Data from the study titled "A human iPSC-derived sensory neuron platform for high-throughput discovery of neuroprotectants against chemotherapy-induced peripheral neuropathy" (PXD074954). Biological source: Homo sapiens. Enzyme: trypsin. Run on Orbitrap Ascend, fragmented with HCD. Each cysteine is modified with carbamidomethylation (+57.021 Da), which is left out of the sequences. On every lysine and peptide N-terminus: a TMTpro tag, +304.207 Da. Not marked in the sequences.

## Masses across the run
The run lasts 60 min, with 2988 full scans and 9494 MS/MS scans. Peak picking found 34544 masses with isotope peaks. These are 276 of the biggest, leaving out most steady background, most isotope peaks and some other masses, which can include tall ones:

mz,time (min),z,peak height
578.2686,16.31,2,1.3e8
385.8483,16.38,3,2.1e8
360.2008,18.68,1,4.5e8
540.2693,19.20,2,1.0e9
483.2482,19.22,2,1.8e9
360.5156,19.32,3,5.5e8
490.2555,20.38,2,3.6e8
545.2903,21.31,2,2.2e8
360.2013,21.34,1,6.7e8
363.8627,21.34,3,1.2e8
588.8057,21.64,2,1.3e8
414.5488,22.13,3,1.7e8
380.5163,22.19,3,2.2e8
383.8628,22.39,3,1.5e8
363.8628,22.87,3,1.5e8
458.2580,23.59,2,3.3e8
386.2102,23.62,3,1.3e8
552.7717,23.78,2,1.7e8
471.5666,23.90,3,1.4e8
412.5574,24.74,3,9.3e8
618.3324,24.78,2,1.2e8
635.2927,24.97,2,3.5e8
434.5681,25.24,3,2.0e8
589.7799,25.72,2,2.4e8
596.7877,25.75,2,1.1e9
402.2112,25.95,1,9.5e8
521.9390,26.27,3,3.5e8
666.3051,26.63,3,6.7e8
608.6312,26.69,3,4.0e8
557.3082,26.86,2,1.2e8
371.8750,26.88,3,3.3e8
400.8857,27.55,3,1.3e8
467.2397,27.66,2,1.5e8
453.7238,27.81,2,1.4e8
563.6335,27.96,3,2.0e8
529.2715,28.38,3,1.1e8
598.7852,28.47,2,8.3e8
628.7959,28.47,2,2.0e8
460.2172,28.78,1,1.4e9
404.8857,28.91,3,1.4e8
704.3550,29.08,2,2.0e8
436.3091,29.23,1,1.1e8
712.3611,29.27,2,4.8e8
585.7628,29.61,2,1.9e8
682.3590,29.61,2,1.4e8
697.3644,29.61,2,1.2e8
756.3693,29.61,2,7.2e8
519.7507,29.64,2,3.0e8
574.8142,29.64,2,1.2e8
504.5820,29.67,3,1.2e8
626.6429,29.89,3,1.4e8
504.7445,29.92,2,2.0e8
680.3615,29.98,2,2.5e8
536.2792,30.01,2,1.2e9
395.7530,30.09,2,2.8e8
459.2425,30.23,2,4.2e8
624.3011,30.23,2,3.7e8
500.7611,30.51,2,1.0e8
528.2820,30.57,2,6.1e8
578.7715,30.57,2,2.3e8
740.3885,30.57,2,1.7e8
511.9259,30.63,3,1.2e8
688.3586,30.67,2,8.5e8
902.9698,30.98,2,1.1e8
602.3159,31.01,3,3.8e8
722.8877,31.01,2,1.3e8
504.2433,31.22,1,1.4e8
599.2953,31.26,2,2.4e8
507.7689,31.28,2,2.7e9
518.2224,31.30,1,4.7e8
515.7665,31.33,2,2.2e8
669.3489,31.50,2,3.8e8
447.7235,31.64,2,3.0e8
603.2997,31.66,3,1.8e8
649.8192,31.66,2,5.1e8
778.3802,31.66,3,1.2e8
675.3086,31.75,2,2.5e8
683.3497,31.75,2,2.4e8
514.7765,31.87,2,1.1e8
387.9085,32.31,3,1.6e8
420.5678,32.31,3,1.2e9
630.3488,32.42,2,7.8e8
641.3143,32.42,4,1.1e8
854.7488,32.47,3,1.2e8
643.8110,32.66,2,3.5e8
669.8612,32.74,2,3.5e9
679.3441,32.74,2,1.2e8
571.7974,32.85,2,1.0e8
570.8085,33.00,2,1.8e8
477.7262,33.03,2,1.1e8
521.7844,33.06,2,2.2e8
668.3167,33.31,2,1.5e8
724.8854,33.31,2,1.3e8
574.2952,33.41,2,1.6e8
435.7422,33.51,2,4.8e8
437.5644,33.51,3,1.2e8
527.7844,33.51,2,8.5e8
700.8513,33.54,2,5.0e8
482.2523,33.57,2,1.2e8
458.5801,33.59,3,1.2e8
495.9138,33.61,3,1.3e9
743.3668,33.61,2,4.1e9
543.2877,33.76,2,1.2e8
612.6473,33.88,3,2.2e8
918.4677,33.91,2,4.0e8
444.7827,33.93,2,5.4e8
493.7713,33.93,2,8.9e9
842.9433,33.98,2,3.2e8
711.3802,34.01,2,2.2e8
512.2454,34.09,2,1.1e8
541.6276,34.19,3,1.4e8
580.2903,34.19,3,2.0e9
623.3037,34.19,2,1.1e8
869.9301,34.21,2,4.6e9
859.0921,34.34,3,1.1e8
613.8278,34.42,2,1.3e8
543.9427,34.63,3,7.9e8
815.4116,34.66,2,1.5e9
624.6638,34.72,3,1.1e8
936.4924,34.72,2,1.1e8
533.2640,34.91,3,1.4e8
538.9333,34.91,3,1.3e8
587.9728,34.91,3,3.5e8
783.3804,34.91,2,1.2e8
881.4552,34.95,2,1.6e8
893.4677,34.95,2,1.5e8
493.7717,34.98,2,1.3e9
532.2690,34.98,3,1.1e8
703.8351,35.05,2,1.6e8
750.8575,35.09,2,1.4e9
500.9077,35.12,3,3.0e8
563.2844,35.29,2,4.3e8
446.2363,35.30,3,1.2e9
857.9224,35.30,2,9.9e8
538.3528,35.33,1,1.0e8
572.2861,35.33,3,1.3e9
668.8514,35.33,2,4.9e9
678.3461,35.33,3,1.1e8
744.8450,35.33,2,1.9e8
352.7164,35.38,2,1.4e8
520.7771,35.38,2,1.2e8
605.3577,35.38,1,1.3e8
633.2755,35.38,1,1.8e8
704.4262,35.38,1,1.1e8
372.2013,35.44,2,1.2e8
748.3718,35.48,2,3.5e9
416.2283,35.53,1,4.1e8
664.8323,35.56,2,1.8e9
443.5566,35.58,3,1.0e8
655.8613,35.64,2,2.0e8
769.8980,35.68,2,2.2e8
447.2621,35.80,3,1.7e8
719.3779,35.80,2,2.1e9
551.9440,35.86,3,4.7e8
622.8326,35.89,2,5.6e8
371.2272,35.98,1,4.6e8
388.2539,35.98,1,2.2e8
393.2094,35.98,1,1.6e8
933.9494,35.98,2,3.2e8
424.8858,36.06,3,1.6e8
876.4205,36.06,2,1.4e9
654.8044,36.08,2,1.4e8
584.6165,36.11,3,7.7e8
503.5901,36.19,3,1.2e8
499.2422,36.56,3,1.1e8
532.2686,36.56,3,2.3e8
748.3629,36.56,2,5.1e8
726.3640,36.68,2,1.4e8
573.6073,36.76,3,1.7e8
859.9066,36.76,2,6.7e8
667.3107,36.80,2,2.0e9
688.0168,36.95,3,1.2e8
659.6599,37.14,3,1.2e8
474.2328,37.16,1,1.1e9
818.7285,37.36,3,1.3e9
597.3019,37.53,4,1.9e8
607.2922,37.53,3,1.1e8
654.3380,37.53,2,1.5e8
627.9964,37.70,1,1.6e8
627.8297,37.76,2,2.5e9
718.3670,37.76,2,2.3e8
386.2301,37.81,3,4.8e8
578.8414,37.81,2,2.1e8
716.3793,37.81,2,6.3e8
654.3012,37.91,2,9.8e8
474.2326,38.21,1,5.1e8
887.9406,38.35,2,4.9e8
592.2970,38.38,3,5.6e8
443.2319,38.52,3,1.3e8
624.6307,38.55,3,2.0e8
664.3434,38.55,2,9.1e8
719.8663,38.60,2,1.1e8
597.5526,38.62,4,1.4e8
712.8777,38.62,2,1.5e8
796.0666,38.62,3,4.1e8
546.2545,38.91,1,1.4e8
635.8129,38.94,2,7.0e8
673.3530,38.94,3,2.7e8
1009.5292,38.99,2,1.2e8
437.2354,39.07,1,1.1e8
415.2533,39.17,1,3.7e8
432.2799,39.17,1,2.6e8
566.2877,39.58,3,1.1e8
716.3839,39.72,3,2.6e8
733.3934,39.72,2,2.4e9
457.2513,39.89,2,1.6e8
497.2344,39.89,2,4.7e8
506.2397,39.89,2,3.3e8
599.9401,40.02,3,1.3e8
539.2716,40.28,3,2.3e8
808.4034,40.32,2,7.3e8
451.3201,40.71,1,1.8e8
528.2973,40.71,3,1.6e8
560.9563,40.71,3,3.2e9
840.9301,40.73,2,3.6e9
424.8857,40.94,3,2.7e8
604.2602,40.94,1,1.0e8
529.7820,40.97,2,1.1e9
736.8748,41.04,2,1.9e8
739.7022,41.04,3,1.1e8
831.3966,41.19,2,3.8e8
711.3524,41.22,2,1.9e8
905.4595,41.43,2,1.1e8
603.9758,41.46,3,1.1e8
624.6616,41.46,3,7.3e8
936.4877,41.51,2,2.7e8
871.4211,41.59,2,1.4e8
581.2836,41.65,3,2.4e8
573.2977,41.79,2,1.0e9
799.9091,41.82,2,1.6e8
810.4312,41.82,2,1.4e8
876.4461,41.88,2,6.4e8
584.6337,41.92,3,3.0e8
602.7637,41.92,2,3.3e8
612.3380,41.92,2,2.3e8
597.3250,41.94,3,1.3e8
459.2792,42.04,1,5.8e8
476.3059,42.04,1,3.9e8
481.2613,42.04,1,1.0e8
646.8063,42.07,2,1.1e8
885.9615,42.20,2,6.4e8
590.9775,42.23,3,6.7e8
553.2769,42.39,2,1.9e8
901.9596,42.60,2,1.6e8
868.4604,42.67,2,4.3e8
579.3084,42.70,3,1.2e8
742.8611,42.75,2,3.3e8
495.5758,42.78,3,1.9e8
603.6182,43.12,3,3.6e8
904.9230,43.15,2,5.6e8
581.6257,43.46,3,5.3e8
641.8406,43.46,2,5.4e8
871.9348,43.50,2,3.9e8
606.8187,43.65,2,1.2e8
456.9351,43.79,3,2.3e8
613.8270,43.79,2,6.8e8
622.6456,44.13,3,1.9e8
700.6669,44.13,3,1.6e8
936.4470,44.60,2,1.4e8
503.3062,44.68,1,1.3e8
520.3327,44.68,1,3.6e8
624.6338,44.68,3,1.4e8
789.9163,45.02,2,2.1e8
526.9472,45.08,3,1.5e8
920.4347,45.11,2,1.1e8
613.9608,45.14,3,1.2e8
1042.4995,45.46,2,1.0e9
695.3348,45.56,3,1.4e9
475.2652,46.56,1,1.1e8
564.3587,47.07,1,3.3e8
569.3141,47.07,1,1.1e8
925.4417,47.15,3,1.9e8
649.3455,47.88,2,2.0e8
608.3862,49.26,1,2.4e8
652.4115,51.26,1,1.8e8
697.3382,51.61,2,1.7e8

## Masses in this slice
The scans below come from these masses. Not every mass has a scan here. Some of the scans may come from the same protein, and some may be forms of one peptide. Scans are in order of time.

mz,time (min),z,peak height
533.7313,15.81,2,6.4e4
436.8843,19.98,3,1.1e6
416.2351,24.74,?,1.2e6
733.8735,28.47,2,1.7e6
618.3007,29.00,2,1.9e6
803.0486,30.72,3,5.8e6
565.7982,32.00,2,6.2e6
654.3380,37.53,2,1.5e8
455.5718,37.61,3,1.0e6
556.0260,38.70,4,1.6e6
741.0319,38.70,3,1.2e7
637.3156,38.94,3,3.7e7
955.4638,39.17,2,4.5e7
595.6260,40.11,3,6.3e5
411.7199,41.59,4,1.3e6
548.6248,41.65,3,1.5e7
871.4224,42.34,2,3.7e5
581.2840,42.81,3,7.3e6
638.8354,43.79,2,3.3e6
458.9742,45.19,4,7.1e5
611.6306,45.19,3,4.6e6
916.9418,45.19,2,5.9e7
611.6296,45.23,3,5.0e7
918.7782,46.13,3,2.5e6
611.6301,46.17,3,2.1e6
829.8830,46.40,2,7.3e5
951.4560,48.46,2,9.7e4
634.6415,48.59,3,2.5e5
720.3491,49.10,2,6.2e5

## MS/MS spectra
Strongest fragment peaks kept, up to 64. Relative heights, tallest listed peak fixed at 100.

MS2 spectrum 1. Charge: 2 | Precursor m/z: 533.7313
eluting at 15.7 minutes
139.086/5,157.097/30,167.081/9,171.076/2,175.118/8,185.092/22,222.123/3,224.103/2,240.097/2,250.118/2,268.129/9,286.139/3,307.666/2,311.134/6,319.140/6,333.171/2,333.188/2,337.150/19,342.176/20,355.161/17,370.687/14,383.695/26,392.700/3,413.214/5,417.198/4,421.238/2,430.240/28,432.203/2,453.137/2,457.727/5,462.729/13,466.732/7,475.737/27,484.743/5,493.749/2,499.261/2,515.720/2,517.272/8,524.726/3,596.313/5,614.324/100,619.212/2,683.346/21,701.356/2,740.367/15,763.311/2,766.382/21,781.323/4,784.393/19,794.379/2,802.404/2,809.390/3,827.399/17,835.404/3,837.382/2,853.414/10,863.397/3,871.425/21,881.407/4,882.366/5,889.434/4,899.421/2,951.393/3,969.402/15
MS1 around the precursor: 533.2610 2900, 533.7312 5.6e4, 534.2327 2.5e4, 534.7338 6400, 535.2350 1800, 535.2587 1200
Likeliest peptide: no peptide assigned

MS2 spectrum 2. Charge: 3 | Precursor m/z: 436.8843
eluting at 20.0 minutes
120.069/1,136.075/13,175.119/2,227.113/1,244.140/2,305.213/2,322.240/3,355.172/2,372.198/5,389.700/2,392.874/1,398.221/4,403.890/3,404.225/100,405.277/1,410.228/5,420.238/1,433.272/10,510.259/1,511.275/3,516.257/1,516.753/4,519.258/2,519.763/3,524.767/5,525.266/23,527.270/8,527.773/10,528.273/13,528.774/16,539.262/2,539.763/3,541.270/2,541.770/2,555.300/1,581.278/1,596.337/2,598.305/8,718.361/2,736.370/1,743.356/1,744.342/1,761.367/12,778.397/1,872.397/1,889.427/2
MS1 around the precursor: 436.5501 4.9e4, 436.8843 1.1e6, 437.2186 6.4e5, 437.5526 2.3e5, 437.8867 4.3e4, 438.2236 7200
Likeliest peptide: QYSRQS[+79.9663]R
Confidence: 0.85
Protein: CLK4-associating serine/arginine rich protein (CLASRP, Q8N2M8)
Fragment matches: {"imm. Y": 136.075, "y1": 175.119, "y2-H3PO4": 244.140, "cleaved tag": 305.213, "y3-H3PO4": 372.198, "y6-H3PO4++": 389.700, "precursor-H3PO4+++": 404.225, "a1": 405.277, "b4++": 420.238, "b1": 433.272, "b2": 596.337, "y6-H3PO4": 778.397}

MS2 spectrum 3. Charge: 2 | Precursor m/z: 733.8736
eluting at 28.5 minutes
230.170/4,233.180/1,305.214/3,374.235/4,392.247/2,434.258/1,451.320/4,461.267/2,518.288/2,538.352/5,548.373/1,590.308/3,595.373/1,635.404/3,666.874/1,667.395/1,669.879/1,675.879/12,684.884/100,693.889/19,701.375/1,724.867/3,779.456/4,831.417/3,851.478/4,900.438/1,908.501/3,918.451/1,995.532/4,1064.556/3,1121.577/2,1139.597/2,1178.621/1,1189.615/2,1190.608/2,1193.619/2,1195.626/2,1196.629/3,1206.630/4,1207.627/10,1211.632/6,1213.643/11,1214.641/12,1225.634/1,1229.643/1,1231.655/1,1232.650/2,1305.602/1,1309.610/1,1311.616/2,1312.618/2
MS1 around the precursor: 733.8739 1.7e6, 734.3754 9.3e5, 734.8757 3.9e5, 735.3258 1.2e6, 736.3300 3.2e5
Likeliest peptide: S[+79.9663]SGPSESK
Confidence: 0.80
Other candidates: SS[+79.9663]GPSESK (prob. 0.15)
Same sequence; the site is what is uncertain.
Protein: Transcription factor HIVEP2 (HIVEP2, P31629)
Fragment matches, assuming the first: {"cleaved tag": 305.214, "y1": 451.320, "b2-H3PO4": 461.267, "b3-H3PO4": 518.288, "y2": 538.352, "y3": 667.395, "precursor-H3PO4++": 684.884, "precursor-H2O++": 724.867, "b6-H3PO4": 831.417, "y5": 851.478, "y6": 908.501, "b7-H3PO4": 918.451, "y7": 995.532}

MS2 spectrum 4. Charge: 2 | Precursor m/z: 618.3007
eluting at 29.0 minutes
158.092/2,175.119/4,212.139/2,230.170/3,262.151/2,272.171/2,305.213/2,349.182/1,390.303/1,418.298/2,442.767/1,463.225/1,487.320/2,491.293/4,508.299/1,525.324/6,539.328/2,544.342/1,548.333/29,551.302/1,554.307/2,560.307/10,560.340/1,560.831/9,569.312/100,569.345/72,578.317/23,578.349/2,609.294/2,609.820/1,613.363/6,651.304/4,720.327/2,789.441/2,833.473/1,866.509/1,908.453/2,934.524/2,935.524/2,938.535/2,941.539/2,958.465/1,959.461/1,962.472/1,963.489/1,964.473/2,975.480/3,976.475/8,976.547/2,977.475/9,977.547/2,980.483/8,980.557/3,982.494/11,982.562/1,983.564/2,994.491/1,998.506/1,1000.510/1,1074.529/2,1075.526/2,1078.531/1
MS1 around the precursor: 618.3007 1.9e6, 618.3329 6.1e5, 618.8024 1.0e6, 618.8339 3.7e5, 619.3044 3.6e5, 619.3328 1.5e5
Likeliest peptide: LS[+79.9663]STNSSR
Confidence: 0.98
Protein: Death-associated protein kinase 1 (DAPK1, P53355)
Fragment matches: {"y1-NH3": 158.092, "y1": 175.119, "y2": 262.151, "cleaved tag": 305.213, "y3": 349.182, "a1": 390.303, "b1": 418.298, "y4": 463.225, "b2-H3PO4": 487.320, "precursor-H3PO4++": 569.312, "precursor-H2O++": 609.294, "y6": 651.304, "y7-H3PO4": 720.327, "b5-H3PO4": 789.441}

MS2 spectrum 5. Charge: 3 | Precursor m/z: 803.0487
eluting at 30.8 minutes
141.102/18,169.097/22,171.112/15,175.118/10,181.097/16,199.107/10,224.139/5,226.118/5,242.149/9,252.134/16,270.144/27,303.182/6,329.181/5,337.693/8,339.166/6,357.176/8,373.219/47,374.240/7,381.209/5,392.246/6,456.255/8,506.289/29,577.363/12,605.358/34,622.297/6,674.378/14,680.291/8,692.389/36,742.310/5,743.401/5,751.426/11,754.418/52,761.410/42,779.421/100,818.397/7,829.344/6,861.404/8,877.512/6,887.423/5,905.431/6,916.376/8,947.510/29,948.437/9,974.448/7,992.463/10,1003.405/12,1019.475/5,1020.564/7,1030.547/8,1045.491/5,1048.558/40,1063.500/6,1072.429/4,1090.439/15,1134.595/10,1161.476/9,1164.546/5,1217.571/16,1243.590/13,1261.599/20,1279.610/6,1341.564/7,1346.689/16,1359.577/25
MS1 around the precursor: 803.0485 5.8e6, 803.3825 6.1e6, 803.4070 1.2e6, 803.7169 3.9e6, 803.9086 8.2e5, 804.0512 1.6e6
Likeliest peptide: SNVSSPATPTASSSSSTT[+79.9663]PTR
Confidence: 0.95
Protein: TP53-binding protein 1 (TP53BP1, Q12888)
Fragment matches: {"int(PA-CO)": 141.102, "int(PA)": 169.097, "int(TP-CO)": 171.112, "y1": 175.118, "int(TP-H2O)": 181.097, "int(TP)": 199.107, "int(PAT-H2O)": 252.134, "int(PAT)": 270.144, "int(SPAT)": 357.176, "y3": 373.219, "b1": 392.246, "y4-H3PO4": 456.255, "b2": 506.289, "a3": 577.363, "b3": 605.358, "b4-H2O": 674.378, "y13++": 680.291, "b4": 692.389, "y6": 742.310, "a5": 751.426, "b5-H2O": 761.410, "b5": 779.421, "y8-H3PO4": 818.397, "y7": 829.344, "y9-H3PO4": 905.431, "y8": 916.376, "b7": 947.510, "y10-H3PO4": 992.463, "y9": 1003.405, "a8": 1020.564, "b8-H2O": 1030.547, "b8": 1048.558, "y11-H3PO4": 1063.500, "y10-H2O": 1072.429, "y10": 1090.439, "y11": 1161.476, "y12-H3PO4": 1164.546, "y13-H3PO4": 1261.599, "y13-H2O": 1341.564, "y13": 1359.577}

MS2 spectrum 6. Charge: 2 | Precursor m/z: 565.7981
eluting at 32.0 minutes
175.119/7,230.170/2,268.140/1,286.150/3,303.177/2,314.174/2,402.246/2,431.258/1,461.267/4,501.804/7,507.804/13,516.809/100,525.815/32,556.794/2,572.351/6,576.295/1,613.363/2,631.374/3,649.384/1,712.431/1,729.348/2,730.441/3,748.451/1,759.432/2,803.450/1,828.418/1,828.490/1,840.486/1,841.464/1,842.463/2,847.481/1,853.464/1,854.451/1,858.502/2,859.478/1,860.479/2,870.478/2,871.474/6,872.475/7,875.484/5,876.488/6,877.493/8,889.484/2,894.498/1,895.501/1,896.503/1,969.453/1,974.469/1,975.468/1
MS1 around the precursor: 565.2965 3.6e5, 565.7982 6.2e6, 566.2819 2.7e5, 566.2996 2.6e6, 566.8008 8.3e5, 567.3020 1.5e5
Likeliest peptide: SS[+79.9663]GLVQR
Confidence: 0.50
Other candidates: S[+79.9663]SGLVQR (prob. 0.50)
Same sequence; the site is what is uncertain.
Protein: Golgi phosphoprotein 3 (GOLPH3, Q9H4A6)
Fragment matches, assuming the first: {"y1": 175.119, "y2-NH3": 286.150, "y2": 303.177, "y3": 402.246, "b2-H3PO4": 461.267, "precursor-H3PO4++": 516.809, "precursor-H2O++": 556.794, "y5": 572.351, "b4-H3PO4": 631.374, "b4": 729.348, "b5-H3PO4": 730.441, "b5": 828.418, "b6-H3PO4": 858.502}

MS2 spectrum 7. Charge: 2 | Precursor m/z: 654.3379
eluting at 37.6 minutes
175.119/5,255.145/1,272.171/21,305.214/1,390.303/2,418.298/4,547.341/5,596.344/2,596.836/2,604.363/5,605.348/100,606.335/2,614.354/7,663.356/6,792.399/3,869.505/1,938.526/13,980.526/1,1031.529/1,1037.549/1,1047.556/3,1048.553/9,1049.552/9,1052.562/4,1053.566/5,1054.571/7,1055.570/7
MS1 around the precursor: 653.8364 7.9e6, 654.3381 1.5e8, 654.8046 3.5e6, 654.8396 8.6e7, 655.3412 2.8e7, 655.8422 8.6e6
Likeliest peptide: LEGPPAS[+79.9663]PR
Confidence: 0.99
Protein: GRB2-associated and regulator of MAPK protein 2 (GAREM2, Q75VX8)
Fragment matches: {"y1": 175.119, "y2-NH3": 255.145, "y2": 272.171, "cleaved tag": 305.214, "a1": 390.303, "b1": 418.298, "b2": 547.341, "b3": 604.363, "precursor-H3PO4++": 605.348, "y6-H3PO4": 606.335, "y7-H3PO4": 663.356, "y8-H3PO4": 792.399, "b6": 869.505, "b7-H3PO4": 938.526}

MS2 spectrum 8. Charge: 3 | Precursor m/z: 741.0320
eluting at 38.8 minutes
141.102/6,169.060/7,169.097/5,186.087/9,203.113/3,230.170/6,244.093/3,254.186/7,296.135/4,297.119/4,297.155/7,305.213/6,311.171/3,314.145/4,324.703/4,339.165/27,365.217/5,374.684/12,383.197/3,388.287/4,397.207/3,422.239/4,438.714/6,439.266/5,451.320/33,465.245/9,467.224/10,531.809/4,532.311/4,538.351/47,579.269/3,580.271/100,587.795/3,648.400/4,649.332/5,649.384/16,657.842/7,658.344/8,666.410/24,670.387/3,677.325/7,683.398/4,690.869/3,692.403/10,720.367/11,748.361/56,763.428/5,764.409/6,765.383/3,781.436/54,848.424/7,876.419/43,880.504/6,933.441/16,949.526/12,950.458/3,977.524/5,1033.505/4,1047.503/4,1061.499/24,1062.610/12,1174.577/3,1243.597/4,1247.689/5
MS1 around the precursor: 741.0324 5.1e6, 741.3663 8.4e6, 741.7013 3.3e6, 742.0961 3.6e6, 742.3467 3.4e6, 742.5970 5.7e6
Likeliest peptide: CDPAQGQLS[+79.9663]VDQSK
Confidence: 0.99
Protein: Inactive tyrosine-protein kinase PEAK1 (PEAK1, Q9H792)
Fragment matches: {"int(PA-CO)": 141.102, "int(PA)": 169.097, "int(QG)": 186.087, "int(DQ)": 244.093, "int(PAQ)": 297.155, "cleaved tag": 305.213, "int(QGQ)": 314.145, "y3-H2O++": 324.703, "y1": 451.320, "b1": 465.245, "y7-H3PO4++": 531.809, "y7-H3PO4++ iso1": 532.311, "y2": 538.351, "b2": 580.271, "y3-H2O": 648.400, "a3": 649.332, "y3-NH3": 649.384, "y3": 666.410, "b3": 677.325, "a4": 720.367, "b4": 748.361, "y4-H2O": 763.428, "y4-NH3": 764.409, "y4": 781.436, "a5": 848.424, "b5": 876.419, "y5": 880.504, "b6": 933.441, "y6-H3PO4": 949.526, "a7": 1033.505, "y6": 1047.503, "b7": 1061.499, "y7-H3PO4": 1062.610, "b8": 1174.577, "b9-H3PO4": 1243.597, "y9-H3PO4": 1247.689}

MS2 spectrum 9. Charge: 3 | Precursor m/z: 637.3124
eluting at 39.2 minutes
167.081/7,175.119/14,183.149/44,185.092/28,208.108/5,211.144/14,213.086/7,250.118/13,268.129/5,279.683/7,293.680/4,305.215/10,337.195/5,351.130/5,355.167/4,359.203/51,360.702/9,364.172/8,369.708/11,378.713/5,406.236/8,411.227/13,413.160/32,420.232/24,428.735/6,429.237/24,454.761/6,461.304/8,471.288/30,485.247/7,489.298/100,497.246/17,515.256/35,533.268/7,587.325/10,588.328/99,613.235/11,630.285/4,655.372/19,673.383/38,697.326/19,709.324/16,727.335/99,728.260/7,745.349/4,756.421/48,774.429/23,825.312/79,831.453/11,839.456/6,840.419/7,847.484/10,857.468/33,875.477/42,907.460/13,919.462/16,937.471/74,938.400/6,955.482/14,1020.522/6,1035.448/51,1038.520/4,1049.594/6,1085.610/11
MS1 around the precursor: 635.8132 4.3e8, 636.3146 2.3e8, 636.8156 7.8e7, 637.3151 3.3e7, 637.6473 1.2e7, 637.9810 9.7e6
Likeliest peptide: PSPSTTPLPDSS[+79.9663]PSR
Confidence: 0.90
Other candidates: PSPSTTPLPDS[+79.9663]SPSR (prob. 0.05)
Same sequence; the site is what is uncertain.
Protein: NHS-like protein 1 (NHSL1, Q5SYE7)
Fragment matches, assuming the first: {"int(SP-H2O)": 167.081, "y1": 175.119, "int(PL-CO)": 183.149, "int(SP)": 185.092, "int(PL)": 211.144, "int(PD)": 213.086, "cleaved tag": 305.215, "y3": 359.203, "y7-H3PO4++": 364.172, "y7++": 413.160, "a2": 461.304, "b2-H2O": 471.288, "b2": 489.298, "y5-H3PO4": 515.256, "y5": 613.235, "y6-H3PO4": 630.285, "b4-H2O": 655.372, "b4": 673.383, "y7-H3PO4": 727.335, "y6": 728.260, "b5-H2O": 756.421, "b5": 774.429, "y7": 825.312, "y8-H3PO4": 840.419, "a6": 847.484, "b6-H2O": 857.468, "b6": 875.477, "y9-H3PO4": 937.471, "y8": 938.400, "y9": 1035.448, "y10-H3PO4": 1038.520, "b8": 1085.610}

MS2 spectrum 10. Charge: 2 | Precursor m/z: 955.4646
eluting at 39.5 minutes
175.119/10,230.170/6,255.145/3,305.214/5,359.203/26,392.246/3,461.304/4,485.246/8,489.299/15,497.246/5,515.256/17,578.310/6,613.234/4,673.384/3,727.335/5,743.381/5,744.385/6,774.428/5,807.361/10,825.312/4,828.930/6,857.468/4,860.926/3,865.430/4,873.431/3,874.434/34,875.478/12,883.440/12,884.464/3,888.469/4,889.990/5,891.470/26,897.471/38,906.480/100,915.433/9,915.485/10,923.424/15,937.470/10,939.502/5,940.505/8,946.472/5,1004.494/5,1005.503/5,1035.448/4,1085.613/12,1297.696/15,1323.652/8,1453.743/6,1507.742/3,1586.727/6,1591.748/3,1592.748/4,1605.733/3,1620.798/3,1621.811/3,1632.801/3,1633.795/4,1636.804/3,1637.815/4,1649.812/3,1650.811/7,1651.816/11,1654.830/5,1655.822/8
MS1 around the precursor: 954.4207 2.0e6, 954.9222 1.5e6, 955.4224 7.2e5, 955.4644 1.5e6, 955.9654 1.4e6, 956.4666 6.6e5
The same neutral mass as scan 9, at another charge and at about the same time. The peaks in common include that scan's b5, b6, b8, y1, y3, y5, y7 and y9.
Likeliest peptide: PSPSTTPLPDSS[+79.9663]PSR
Confidence: 0.90
Other candidates: PSPSTTPLPDS[+79.9663]SPSR (prob. 0.10)
Same sequence; the site is what is uncertain.
Protein: NHS-like protein 1 (NHSL1, Q5SYE7)
Fragment matches, assuming the first: {"y1": 175.119, "cleaved tag": 305.214, "y3": 359.203, "a2": 461.304, "b2": 489.299, "y5-H3PO4": 515.256, "y5": 613.234, "b4": 673.384, "y7-H3PO4": 727.335, "b5": 774.428, "y7": 825.312, "b6-H2O": 857.468, "b6": 875.478, "precursor-H3PO4++": 906.480, "y9-H3PO4": 937.470, "y9": 1035.448, "b8": 1085.613, "b10": 1297.696, "y13-H3PO4": 1323.652, "b12-H3PO4": 1453.743}

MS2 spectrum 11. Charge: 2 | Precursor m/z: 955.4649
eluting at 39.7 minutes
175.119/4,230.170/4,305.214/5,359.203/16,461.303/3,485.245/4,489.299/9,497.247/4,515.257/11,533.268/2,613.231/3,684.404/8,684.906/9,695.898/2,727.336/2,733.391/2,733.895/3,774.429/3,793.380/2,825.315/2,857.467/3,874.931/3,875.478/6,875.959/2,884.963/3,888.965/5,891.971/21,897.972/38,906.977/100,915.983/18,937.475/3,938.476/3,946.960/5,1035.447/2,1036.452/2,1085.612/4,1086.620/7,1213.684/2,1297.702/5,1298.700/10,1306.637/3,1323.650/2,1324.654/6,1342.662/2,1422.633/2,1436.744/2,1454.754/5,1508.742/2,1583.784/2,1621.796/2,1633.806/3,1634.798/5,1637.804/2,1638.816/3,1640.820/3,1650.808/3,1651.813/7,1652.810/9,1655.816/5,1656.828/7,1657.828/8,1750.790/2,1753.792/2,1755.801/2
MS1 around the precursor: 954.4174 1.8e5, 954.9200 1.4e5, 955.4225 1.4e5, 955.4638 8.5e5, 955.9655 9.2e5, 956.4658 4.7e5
The same neutral mass as scan 9, at another charge. Recurring here: scan 9's b5, b6, b8, y1, y3, y5, y7 and y9.
Likeliest peptide: PSPSTTPLPDSS[+79.9663]PSR
Confidence: 0.85
Other candidates: PSPSTTPLPDS[+79.9663]SPSR (prob. 0.10)
Same sequence; the site is what is uncertain.
Protein: NHS-like protein 1 (NHSL1, Q5SYE7)
Fragment matches, assuming the first: {"y1": 175.119, "cleaved tag": 305.214, "y3": 359.203, "a2": 461.303, "b2": 489.299, "y5-H3PO4": 515.257, "y5": 613.231, "y7-H3PO4": 727.336, "b5": 774.429, "y7": 825.315, "b6-H2O": 857.467, "b6": 875.478, "y9-H3PO4": 937.475, "y9-H3PO4 iso1": 938.476, "precursor-NH3++": 946.960, "y9": 1035.447, "y9 iso1": 1036.452, "b8": 1085.612, "b10": 1297.702, "y13-H3PO4": 1323.650, "b14-H3PO4": 1637.804, "b14-H3PO4 iso1": 1638.816}

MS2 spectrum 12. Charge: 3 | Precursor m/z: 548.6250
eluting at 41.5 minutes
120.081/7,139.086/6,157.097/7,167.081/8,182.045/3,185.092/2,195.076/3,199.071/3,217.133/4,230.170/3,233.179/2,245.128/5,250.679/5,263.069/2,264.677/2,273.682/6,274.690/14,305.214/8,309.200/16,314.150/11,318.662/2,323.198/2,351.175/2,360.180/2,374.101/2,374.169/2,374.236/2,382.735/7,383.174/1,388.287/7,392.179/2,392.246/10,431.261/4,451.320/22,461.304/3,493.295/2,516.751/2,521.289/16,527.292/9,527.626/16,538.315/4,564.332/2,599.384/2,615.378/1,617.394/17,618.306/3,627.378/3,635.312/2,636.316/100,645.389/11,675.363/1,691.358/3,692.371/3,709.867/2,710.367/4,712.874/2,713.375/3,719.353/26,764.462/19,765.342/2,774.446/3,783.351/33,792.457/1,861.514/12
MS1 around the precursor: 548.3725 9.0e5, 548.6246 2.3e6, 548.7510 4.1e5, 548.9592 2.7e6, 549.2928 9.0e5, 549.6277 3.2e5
Likeliest peptide: SEDM[+15.9949]PFS[-18.0106]PK
Confidence: 0.90
Protein: TP53-binding protein 1 (TP53BP1, Q12888)
Fragment matches: {"imm. F": 120.081, "int(S[-18.0106]P-CO)": 139.086, "int(S[-18.0106]P)": 167.081, "int(PF-CO)": 217.133, "int(PF)": 245.128, "int(DM[+15.9949])": 263.069, "y2++": 274.690, "cleaved tag": 305.214, "y3++": 309.200, "int(PFS[-18.0106])": 314.150, "y4++": 382.735, "b1": 392.246, "y5++": 431.261, "y1": 451.320, "a2": 493.295, "b2": 521.289, "precursor-CH4SO+++": 527.292, "precursor-CH4SO+++ iso1": 527.626, "y3-H2O": 599.384, "y3": 617.394, "b3-H2O": 618.306, "b3": 636.316, "b4-CH4SO": 719.353, "y4": 764.462, "b4-H2O": 765.342, "b4": 783.351, "y5": 861.514}

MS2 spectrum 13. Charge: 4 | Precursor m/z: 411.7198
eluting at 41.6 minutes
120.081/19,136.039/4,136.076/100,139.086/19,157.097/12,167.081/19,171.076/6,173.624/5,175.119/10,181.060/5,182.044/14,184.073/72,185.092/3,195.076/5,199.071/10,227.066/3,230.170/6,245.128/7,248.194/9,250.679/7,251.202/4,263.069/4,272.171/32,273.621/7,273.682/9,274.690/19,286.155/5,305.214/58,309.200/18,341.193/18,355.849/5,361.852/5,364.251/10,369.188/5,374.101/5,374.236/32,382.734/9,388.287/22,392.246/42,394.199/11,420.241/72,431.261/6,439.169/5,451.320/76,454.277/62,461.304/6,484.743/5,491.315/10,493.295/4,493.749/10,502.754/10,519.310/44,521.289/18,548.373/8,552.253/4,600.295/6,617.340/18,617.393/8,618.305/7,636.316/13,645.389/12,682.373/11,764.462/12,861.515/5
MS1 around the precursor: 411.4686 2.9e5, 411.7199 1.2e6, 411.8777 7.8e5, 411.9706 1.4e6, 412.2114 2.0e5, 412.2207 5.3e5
The same neutral mass as scan 12, at another charge and at about the same time. Shared peaks include that scan's y1, y2++, y3, y3++, y4, y4++, y5 and y5++.
Likeliest peptide: SEDM[+15.9949]PFS[-18.0106]PK
Confidence: 0.90
Protein: TP53-binding protein 1 (TP53BP1, Q12888)
Fragment matches: {"imm. F": 120.081, "y2++": 274.690, "cleaved tag": 305.214, "y3++": 309.200, "a1": 364.251, "y4++": 382.734, "b1": 392.246, "y5++": 431.261, "y1": 451.320, "a2": 493.295, "b2": 521.289, "y2": 548.373, "y3": 617.393, "b3-H2O": 618.305, "b3": 636.316, "y4": 764.462, "y5": 861.515}

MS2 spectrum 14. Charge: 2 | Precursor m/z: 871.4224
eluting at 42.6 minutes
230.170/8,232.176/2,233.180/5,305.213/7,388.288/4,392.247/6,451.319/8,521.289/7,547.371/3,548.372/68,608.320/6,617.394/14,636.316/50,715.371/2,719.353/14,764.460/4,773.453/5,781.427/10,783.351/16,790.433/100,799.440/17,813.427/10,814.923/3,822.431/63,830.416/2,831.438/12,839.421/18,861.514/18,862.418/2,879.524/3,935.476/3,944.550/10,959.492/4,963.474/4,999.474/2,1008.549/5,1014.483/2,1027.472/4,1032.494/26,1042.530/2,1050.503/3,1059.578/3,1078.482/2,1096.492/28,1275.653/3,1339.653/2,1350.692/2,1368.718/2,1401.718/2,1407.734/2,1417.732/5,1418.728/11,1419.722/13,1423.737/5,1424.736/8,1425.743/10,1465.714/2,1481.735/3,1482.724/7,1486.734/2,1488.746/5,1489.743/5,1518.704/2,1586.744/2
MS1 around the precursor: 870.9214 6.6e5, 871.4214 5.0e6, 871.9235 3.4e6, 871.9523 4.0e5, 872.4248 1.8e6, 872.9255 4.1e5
Compared with scan 12, the neutral mass is about 97.98 Da heavier. Recurring here: scan 12's b1, b2, b3, b4 and y1. Moved by the same mass: that scan's y3 to 715.371, y5 to 959.492.
Likeliest peptide: SEDM[+15.9949]PFS[+79.9663]PK
Confidence: 0.99
Protein: TP53-binding protein 1 (TP53BP1, Q12888)
Fragment matches: {"cleaved tag": 305.213, "b1": 392.247, "y1": 451.319, "b2": 521.289, "y2": 548.372, "a3": 608.320, "y3-H3PO4": 617.394, "b3": 636.316, "y3": 715.371, "b4-CH4SO": 719.353, "y4-H3PO4": 764.460, "b4": 783.351, "precursor-H3PO4++": 822.431, "precursor-CH4SO++": 839.421, "y5-H3PO4": 861.514, "precursor-H2O++": 862.418, "y5": 959.492, "b6-CH4SO": 963.474, "a6": 999.474, "y6-H3PO4": 1008.549, "b6": 1027.472, "y6-CH4SO": 1042.530, "b7-H3PO4": 1096.492}

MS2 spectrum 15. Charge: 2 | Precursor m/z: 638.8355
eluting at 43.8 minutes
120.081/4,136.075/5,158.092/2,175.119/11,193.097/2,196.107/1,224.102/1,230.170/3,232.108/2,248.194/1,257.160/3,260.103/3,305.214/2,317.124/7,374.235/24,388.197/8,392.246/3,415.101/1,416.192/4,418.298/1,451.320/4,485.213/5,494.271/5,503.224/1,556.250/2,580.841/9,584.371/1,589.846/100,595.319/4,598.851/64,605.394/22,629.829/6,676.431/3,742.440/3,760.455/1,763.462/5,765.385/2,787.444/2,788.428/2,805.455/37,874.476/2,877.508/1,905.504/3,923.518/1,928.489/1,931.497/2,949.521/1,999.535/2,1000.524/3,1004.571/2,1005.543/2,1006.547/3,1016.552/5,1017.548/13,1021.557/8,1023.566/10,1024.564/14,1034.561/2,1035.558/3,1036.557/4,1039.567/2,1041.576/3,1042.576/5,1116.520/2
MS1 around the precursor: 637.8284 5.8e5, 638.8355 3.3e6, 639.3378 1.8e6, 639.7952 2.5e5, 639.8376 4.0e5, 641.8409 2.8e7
Likeliest peptide: S[+79.9663]PLTGYVR
Confidence: 0.99
Protein: High mobility group protein 20A (HMG20A, Q9NP66)
Fragment matches: {"imm. Y": 136.075, "y1-NH3": 158.092, "y1": 175.119, "y2-NH3": 257.160, "cleaved tag": 305.214, "y4": 494.271, "b3-H3PO4": 584.371, "precursor-H3PO4++": 589.846, "y5": 595.319, "precursor-H2O++": 629.829, "b5-H3PO4": 742.440, "b4-H2O": 765.385, "y7-H2O": 787.444, "y7-NH3": 788.428, "y7": 805.455, "b6-H3PO4": 905.504, "b7-H3PO4": 1004.571}

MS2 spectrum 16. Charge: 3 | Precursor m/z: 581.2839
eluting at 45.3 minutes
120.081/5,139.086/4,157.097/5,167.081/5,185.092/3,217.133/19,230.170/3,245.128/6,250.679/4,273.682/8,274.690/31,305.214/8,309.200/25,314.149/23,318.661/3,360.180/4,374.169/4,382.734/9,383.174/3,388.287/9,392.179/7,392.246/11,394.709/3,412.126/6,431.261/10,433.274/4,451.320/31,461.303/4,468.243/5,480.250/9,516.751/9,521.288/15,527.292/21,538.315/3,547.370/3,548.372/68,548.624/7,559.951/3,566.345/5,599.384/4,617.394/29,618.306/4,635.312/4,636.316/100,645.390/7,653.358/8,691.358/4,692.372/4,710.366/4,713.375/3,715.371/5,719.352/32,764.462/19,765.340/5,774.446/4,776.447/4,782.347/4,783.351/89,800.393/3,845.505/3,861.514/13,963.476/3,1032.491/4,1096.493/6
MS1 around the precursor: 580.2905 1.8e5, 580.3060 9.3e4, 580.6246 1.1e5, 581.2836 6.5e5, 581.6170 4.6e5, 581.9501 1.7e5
Same neutral mass as scan 14, in a different charge state, but 3 min later. The peaks in common include that scan's b1, b2, b3, b4, y1, y2 and y3.
Likeliest peptide: SEDM[+15.9949]PFS[+79.9663]PK
Confidence: 0.99
Protein: TP53-binding protein 1 (TP53BP1, Q12888)
Fragment matches: {"imm. F": 120.081, "int(PF-CO)": 217.133, "int(PF)": 245.128, "y2++": 274.690, "cleaved tag": 305.214, "y3-H3PO4++": 309.200, "y4-H3PO4++": 382.734, "b1": 392.246, "int(PFS[+79.9663])": 412.126, "y5-H3PO4++": 431.261, "y1": 451.320, "y5++": 480.250, "b2": 521.288, "y2": 548.372, "precursor-H3PO4+++": 548.624, "precursor-CH4SO+++": 559.951, "y3-H3PO4": 617.394, "b3-H2O": 618.306, "b3": 636.316, "y3": 715.371, "b4-CH4SO": 719.352, "y4-H3PO4": 764.462, "b4-H2O": 765.340, "b4": 783.351, "y5-H3PO4": 861.514, "b6-CH4SO": 963.476, "b7-H3PO4": 1096.493}

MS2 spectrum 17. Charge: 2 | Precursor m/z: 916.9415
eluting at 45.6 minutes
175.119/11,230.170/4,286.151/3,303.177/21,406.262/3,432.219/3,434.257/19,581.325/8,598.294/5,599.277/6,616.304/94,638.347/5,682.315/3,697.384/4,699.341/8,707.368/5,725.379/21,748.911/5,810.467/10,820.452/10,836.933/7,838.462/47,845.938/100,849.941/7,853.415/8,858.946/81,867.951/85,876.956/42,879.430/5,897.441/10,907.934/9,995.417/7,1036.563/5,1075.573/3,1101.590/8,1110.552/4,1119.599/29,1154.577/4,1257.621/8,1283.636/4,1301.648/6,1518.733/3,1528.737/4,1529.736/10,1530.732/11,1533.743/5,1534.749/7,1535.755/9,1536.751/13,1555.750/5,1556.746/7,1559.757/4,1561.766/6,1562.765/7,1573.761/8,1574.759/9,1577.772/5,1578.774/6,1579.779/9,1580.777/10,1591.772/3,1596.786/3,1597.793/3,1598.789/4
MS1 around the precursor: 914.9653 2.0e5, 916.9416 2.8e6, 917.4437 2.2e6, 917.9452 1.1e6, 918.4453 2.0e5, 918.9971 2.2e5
Likeliest peptide: EFGSLPTT[+79.9663]PSEQR
Confidence: 0.99
Protein: Syntaxin-7 (STX7, O15400)
Fragment matches: {"y1": 175.119, "y2-NH3": 286.151, "y2": 303.177, "a1": 406.262, "y3": 432.219, "b1": 434.257, "b2": 581.325, "y5-H2O": 598.294, "y5-NH3": 599.277, "y5": 616.304, "b3": 638.347, "a4": 697.384, "y6-H3PO4": 699.341, "b4-H2O": 707.368, "b4": 725.379, "a5": 810.467, "b5-H2O": 820.452, "b5": 838.462, "precursor-H3PO4++": 867.951, "y8-H3PO4": 897.441, "precursor-H2O++": 907.934, "y8": 995.417, "b7": 1036.563, "b8-H3PO4": 1119.599, "y11-H3PO4": 1154.577, "y12-H3PO4": 1301.648}

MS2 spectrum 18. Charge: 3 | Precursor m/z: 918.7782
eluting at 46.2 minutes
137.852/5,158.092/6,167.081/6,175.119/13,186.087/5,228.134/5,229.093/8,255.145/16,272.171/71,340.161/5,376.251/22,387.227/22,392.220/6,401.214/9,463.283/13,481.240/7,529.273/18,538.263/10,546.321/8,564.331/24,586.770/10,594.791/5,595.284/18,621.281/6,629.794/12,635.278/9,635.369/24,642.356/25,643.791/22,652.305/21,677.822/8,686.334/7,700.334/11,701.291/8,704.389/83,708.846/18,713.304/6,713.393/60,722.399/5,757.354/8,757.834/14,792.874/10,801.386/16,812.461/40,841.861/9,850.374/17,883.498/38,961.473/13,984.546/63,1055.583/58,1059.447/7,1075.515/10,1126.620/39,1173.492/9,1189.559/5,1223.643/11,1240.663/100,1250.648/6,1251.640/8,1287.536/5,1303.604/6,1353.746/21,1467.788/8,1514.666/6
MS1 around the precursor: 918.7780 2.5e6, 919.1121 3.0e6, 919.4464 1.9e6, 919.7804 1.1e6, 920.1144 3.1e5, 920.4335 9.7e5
Likeliest peptide: ASTAS[+79.9663]PCNNNINAATAVALQEPR
Confidence: 0.99
Protein: La-related protein 4 (LARP4, Q71RC2)
Fragment matches: {"y1-NH3": 158.092, "y1": 175.119, "int(NA)": 186.087, "int(NI)": 228.134, "int(NN)": 229.093, "y2-NH3": 255.145, "y2": 272.171, "b1": 376.251, "y3": 401.214, "b2": 463.283, "y4": 529.273, "b3-H2O": 546.321, "b3": 564.331, "b4": 635.369, "y5": 642.356, "b5-H3PO4": 704.389, "int(PCNNNI)": 713.304, "y6": 713.393, "y7": 812.461, "y8": 883.498, "b7-H3PO4": 961.473, "y9": 984.546, "y10": 1055.583, "b7": 1059.447, "b8-H3PO4": 1075.515, "y11": 1126.620, "b8": 1173.492, "b9-H3PO4": 1189.559, "y12-NH3": 1223.643, "y12": 1240.663, "b9": 1287.536, "b10-H3PO4": 1303.604, "y13": 1353.746, "y14": 1467.788, "b11": 1514.666}

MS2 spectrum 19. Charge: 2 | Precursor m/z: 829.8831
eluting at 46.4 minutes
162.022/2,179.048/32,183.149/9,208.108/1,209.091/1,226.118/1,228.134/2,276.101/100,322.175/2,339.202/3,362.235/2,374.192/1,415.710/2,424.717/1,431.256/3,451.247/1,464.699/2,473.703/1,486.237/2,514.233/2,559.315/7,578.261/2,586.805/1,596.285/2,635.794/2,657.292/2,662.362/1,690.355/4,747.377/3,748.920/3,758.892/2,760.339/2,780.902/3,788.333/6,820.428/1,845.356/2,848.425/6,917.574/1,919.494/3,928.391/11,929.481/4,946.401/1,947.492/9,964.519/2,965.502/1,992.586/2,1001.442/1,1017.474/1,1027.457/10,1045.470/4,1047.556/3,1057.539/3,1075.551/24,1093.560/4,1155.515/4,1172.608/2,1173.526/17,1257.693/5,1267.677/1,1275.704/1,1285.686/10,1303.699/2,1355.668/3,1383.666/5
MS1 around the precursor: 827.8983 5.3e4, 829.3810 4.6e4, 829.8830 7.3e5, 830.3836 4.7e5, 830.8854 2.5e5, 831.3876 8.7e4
Likeliest peptide: GS[+79.9663]QMGTVQPIPC
Confidence: 0.99
Protein: Constitutive coactivator of PPAR-gamma-like protein 1 (FAM120A, Q9NZB2)
Fragment matches: {"y1": 179.048, "int(QP)": 226.118, "int(VQ)": 228.134, "y2": 276.101, "int(QPI)": 339.202, "b1": 362.235, "b2-H3PO4": 431.256, "y4": 486.237, "b3-H3PO4": 559.315, "b3": 657.292, "b4-H3PO4": 690.355, "b5-H3PO4": 747.377, "a4": 760.339, "b4": 788.333, "b5": 845.356, "b6-H3PO4": 848.425, "b6-H2O": 928.391, "b6": 946.401, "b7-H3PO4": 947.492, "a7": 1017.474, "b7-H2O": 1027.457, "b7": 1045.470, "b8-H3PO4": 1075.551, "b8-H2O": 1155.515, "b9-H3PO4": 1172.608, "b8": 1173.526, "b10-H3PO4": 1285.686, "a10": 1355.668, "b10": 1383.666}

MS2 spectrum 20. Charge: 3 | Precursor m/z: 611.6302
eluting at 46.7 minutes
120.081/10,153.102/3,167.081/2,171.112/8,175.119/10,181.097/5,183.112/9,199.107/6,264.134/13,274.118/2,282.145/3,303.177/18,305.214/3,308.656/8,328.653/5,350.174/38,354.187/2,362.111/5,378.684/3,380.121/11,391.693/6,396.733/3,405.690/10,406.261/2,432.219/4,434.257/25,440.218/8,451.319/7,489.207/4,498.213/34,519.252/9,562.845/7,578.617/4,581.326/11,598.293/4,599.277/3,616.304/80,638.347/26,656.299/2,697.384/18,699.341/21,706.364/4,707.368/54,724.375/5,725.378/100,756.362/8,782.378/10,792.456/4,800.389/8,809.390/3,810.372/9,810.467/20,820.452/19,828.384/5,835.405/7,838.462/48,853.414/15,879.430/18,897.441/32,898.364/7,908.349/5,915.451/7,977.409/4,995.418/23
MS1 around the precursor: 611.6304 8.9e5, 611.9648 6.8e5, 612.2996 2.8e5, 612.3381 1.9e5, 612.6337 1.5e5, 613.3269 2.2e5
Same neutral mass as scan 17, at another charge. Recurring here: that scan's b3, b4, b5, y1, y2, y3, y5 and y8.
Likeliest peptide: EFGSLPTT[+79.9663]PSEQR
Confidence: 0.99
Protein: Syntaxin-7 (STX7, O15400)
Fragment matches: {"imm. F": 120.081, "int(PT-CO)": 171.112, "y1": 175.119, "int(PT-H2O)": 181.097, "int(PT)": 199.107, "y2": 303.177, "cleaved tag": 305.214, "y5++": 308.656, "y6-H3PO4++": 350.174, "int(PTT[+79.9663]-H2O)": 362.111, "int(PTT[+79.9663])": 380.121, "a1": 406.261, "y3": 432.219, "b1": 434.257, "y8-H2O++": 489.207, "y8++": 498.213, "y4": 519.252, "b2": 581.326, "y5-H2O": 598.293, "y5-NH3": 599.277, "y5": 616.304, "b3": 638.347, "a4": 697.384, "y6-H3PO4": 699.341, "b4-H2O": 707.368, "b4": 725.378, "y7-H3PO4": 800.389, "a5": 810.467, "b5-H2O": 820.452, "b5": 838.462, "y8-H3PO4": 897.441, "y7": 898.364, "y8-H2O": 977.409, "y8": 995.418}

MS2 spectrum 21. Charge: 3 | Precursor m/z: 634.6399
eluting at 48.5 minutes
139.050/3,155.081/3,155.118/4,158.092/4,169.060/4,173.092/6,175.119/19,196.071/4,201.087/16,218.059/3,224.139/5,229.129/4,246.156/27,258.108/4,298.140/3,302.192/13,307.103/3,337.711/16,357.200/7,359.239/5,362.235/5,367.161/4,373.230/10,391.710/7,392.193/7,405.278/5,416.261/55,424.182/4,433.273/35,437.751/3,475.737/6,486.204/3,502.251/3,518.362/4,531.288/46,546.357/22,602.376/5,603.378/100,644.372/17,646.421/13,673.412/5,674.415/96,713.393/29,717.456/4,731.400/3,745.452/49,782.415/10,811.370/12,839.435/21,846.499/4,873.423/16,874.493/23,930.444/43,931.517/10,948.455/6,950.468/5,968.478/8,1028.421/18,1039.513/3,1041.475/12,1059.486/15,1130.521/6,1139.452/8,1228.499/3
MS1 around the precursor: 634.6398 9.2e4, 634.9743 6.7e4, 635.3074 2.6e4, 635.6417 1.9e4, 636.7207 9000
Likeliest peptide: GALGAAEGCS[+79.9663]LDGLAR
Confidence: 0.99
Protein: NHS-like protein 1 (NHSL1, Q5SYE7)
Fragment matches: {"y1-NH3": 158.092, "int(AE-CO)": 173.092, "y1": 175.119, "int(AE)": 201.087, "int(GC)": 218.059, "y2-NH3": 229.129, "y2": 246.156, "int(AEG)": 258.108, "y7-H3PO4++": 357.200, "y3": 359.239, "b1": 362.235, "a2": 405.278, "y4": 416.261, "b2": 433.273, "y8++": 486.204, "a3": 518.362, "y5": 531.288, "b3": 546.357, "b4": 603.378, "y6": 644.372, "a5": 646.421, "b5": 674.415, "y7-H3PO4": 713.393, "a6": 717.456, "b6": 745.452, "y7": 811.370, "a7": 846.499, "y8-H3PO4": 873.423, "b7": 874.493, "y9-H3PO4": 930.444, "b8": 931.517, "y9": 1028.421, "y10-H3PO4": 1059.486, "y11-H3PO4": 1130.521, "y10-H2O": 1139.452, "y11": 1228.499}

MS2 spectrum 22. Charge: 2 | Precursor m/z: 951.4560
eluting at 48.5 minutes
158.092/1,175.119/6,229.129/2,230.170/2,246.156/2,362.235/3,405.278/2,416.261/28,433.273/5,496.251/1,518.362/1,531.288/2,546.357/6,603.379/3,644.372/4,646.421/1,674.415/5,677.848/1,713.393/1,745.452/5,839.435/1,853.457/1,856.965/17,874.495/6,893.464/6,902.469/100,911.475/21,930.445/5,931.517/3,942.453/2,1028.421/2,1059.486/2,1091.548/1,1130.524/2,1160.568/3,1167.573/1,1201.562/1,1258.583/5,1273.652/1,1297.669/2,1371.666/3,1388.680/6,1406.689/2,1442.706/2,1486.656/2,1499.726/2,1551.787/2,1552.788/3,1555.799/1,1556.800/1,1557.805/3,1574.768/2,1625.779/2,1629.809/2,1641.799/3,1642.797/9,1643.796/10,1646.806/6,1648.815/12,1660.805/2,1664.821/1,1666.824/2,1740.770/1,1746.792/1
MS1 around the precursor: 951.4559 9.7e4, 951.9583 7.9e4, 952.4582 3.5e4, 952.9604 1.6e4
Same neutral mass as scan 21, at another charge and at about the same time. Shared peaks include scan 21's b7, b8, y1, y2, y4, y5, y6 and y9.
Likeliest peptide: GALGAAEGCS[+79.9663]LDGLAR
Confidence: 0.99
Protein: NHS-like protein 1 (NHSL1, Q5SYE7)
Fragment matches: {"y1-NH3": 158.092, "y1": 175.119, "y2-NH3": 229.129, "y2": 246.156, "b1": 362.235, "a2": 405.278, "y4": 416.261, "b2": 433.273, "a3": 518.362, "y5": 531.288, "b3": 546.357, "b4": 603.379, "y6": 644.372, "a5": 646.421, "b5": 674.415, "y7-H3PO4": 713.393, "b6": 745.452, "b7": 874.495, "precursor-H3PO4++": 902.469, "y9-H3PO4": 930.445, "b8": 931.517, "precursor-H2O++": 942.453, "y9": 1028.421, "y10-H3PO4": 1059.486, "b9": 1091.548, "y11-H3PO4": 1130.524, "b10-H3PO4": 1160.568, "y12-H3PO4": 1201.562, "y13-H3PO4": 1258.583, "b11-H3PO4": 1273.652, "y14-H3PO4": 1371.666, "b12-H3PO4": 1388.680, "y15-H3PO4": 1442.706, "b12": 1486.656, "b15-H3PO4": 1629.809}

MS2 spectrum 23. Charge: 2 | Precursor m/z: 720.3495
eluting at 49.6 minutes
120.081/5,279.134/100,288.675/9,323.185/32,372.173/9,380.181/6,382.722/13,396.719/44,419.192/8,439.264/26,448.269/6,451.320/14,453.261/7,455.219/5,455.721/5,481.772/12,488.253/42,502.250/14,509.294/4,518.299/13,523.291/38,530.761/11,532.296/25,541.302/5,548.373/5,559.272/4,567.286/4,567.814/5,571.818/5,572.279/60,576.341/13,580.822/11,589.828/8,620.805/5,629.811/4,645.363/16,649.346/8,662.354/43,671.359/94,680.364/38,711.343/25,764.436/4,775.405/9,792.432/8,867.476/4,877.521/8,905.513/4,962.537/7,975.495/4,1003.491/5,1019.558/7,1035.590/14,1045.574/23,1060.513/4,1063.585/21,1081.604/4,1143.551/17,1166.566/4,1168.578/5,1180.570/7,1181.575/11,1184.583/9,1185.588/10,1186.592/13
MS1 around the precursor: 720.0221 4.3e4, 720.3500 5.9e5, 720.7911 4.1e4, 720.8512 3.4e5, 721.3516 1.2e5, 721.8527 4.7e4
Likeliest peptide: RDS[+79.9663]FIGTPY
Confidence: 0.99
Protein: Serine/threonine-protein kinase 10 (STK10, O94804) (or a close relative)
Fragment matches: {"imm. F": 120.081, "y2": 279.134, "y3": 380.181, "b4-H3PO4++": 396.719, "y4-H2O": 419.192, "b5-H3PO4++": 453.261, "b6-H3PO4++": 481.772, "b5++": 502.250, "b6++": 530.761, "b7-H3PO4++": 532.296, "b7-H2O++": 572.279, "b2": 576.341, "b8-H3PO4++": 580.822, "b8-H2O++": 620.805, "b8++": 629.811, "b3-H3PO4": 645.363, "precursor-H3PO4++": 671.359, "precursor-H2O++": 711.343, "b4-H3PO4": 792.432, "b5-H3PO4": 905.513, "b6-H3PO4": 962.537, "a5": 975.495, "b5": 1003.491, "b6": 1060.513, "b7-H3PO4": 1063.585, "b7-H2O": 1143.551}

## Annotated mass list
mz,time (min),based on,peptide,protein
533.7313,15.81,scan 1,unknown,-
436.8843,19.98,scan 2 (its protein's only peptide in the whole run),QYSRQS[+79.9663]R,CLASRP (rests on one peptide)
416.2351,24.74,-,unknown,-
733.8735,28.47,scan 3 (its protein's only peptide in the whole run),S[+79.9663]SGPSESK (site uncertain),HIVEP2 (rests on one peptide)
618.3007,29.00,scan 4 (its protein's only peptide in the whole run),LS[+79.9663]STNSSR,DAPK1 (rests on one peptide)
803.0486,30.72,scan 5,SNVSSPATPTASSSSSTT[+79.9663]PTR,TP53BP1
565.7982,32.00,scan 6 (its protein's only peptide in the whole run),SS[+79.9663]GLVQR (site uncertain),GOLPH3 (rests on one peptide)
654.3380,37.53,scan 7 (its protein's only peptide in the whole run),LEGPPAS[+79.9663]PR,GAREM2 (rests on one peptide)
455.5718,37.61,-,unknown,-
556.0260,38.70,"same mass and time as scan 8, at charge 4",CDPAQGQLS[+79.9663]VDQSK,PEAK1
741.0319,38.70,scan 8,CDPAQGQLS[+79.9663]VDQSK,PEAK1
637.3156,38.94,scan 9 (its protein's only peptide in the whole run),PSPSTTPLPDSS[+79.9663]PSR (site uncertain),NHSL1 (rests on one peptide)
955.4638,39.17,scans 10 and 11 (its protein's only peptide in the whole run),PSPSTTPLPDSS[+79.9663]PSR (site uncertain),NHSL1 (rests on one peptide)
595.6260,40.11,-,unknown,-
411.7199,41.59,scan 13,SEDM[+15.9949]PFS[-18.0106]PK,TP53BP1
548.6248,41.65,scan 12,SEDM[+15.9949]PFS[-18.0106]PK,TP53BP1
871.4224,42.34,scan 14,SEDM[+15.9949]PFS[+79.9663]PK,TP53BP1
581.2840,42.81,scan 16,SEDM[+15.9949]PFS[+79.9663]PK,TP53BP1
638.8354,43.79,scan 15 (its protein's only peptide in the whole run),S[+79.9663]PLTGYVR,HMG20A (rests on one peptide)
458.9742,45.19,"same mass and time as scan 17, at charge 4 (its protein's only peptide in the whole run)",EFGSLPTT[+79.9663]PSEQR,STX7 (rests on one peptide)
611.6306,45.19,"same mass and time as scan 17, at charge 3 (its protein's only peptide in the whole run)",EFGSLPTT[+79.9663]PSEQR,STX7 (rests on one peptide)
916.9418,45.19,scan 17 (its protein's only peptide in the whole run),EFGSLPTT[+79.9663]PSEQR,STX7 (rests on one peptide)
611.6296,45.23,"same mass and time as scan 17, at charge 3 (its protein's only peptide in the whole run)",EFGSLPTT[+79.9663]PSEQR,STX7 (rests on one peptide)
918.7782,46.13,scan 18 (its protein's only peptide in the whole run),ASTAS[+79.9663]PCNNNINAATAVALQEPR,LARP4 (rests on one peptide)
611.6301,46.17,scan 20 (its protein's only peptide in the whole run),EFGSLPTT[+79.9663]PSEQR,STX7 (rests on one peptide)
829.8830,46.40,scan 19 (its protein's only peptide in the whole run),GS[+79.9663]QMGTVQPIPC,FAM120A (rests on one peptide)
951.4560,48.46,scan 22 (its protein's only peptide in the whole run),GALGAAEGCS[+79.9663]LDGLAR,NHSL1 (rests on one peptide)
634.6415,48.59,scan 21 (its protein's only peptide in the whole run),GALGAAEGCS[+79.9663]LDGLAR,NHSL1 (rests on one peptide)
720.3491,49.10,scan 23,RDS[+79.9663]FIGTPY,STK10 (or a close relative)

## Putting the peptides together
- Scans 5, 12, 13, 14 and 16: 2 peptides of TP53-binding protein 1 (TP53BP1, Q12888). These scans cover residues 259-267 and 1631-1651 of its 1972 residues.
- Scans 9, 10, 11, 21 and 22: 2 peptides of NHS-like protein 1 (NHSL1, Q5SYE7). These scans cover residues 1180-1194 and 1546-1561 of its 1610 residues.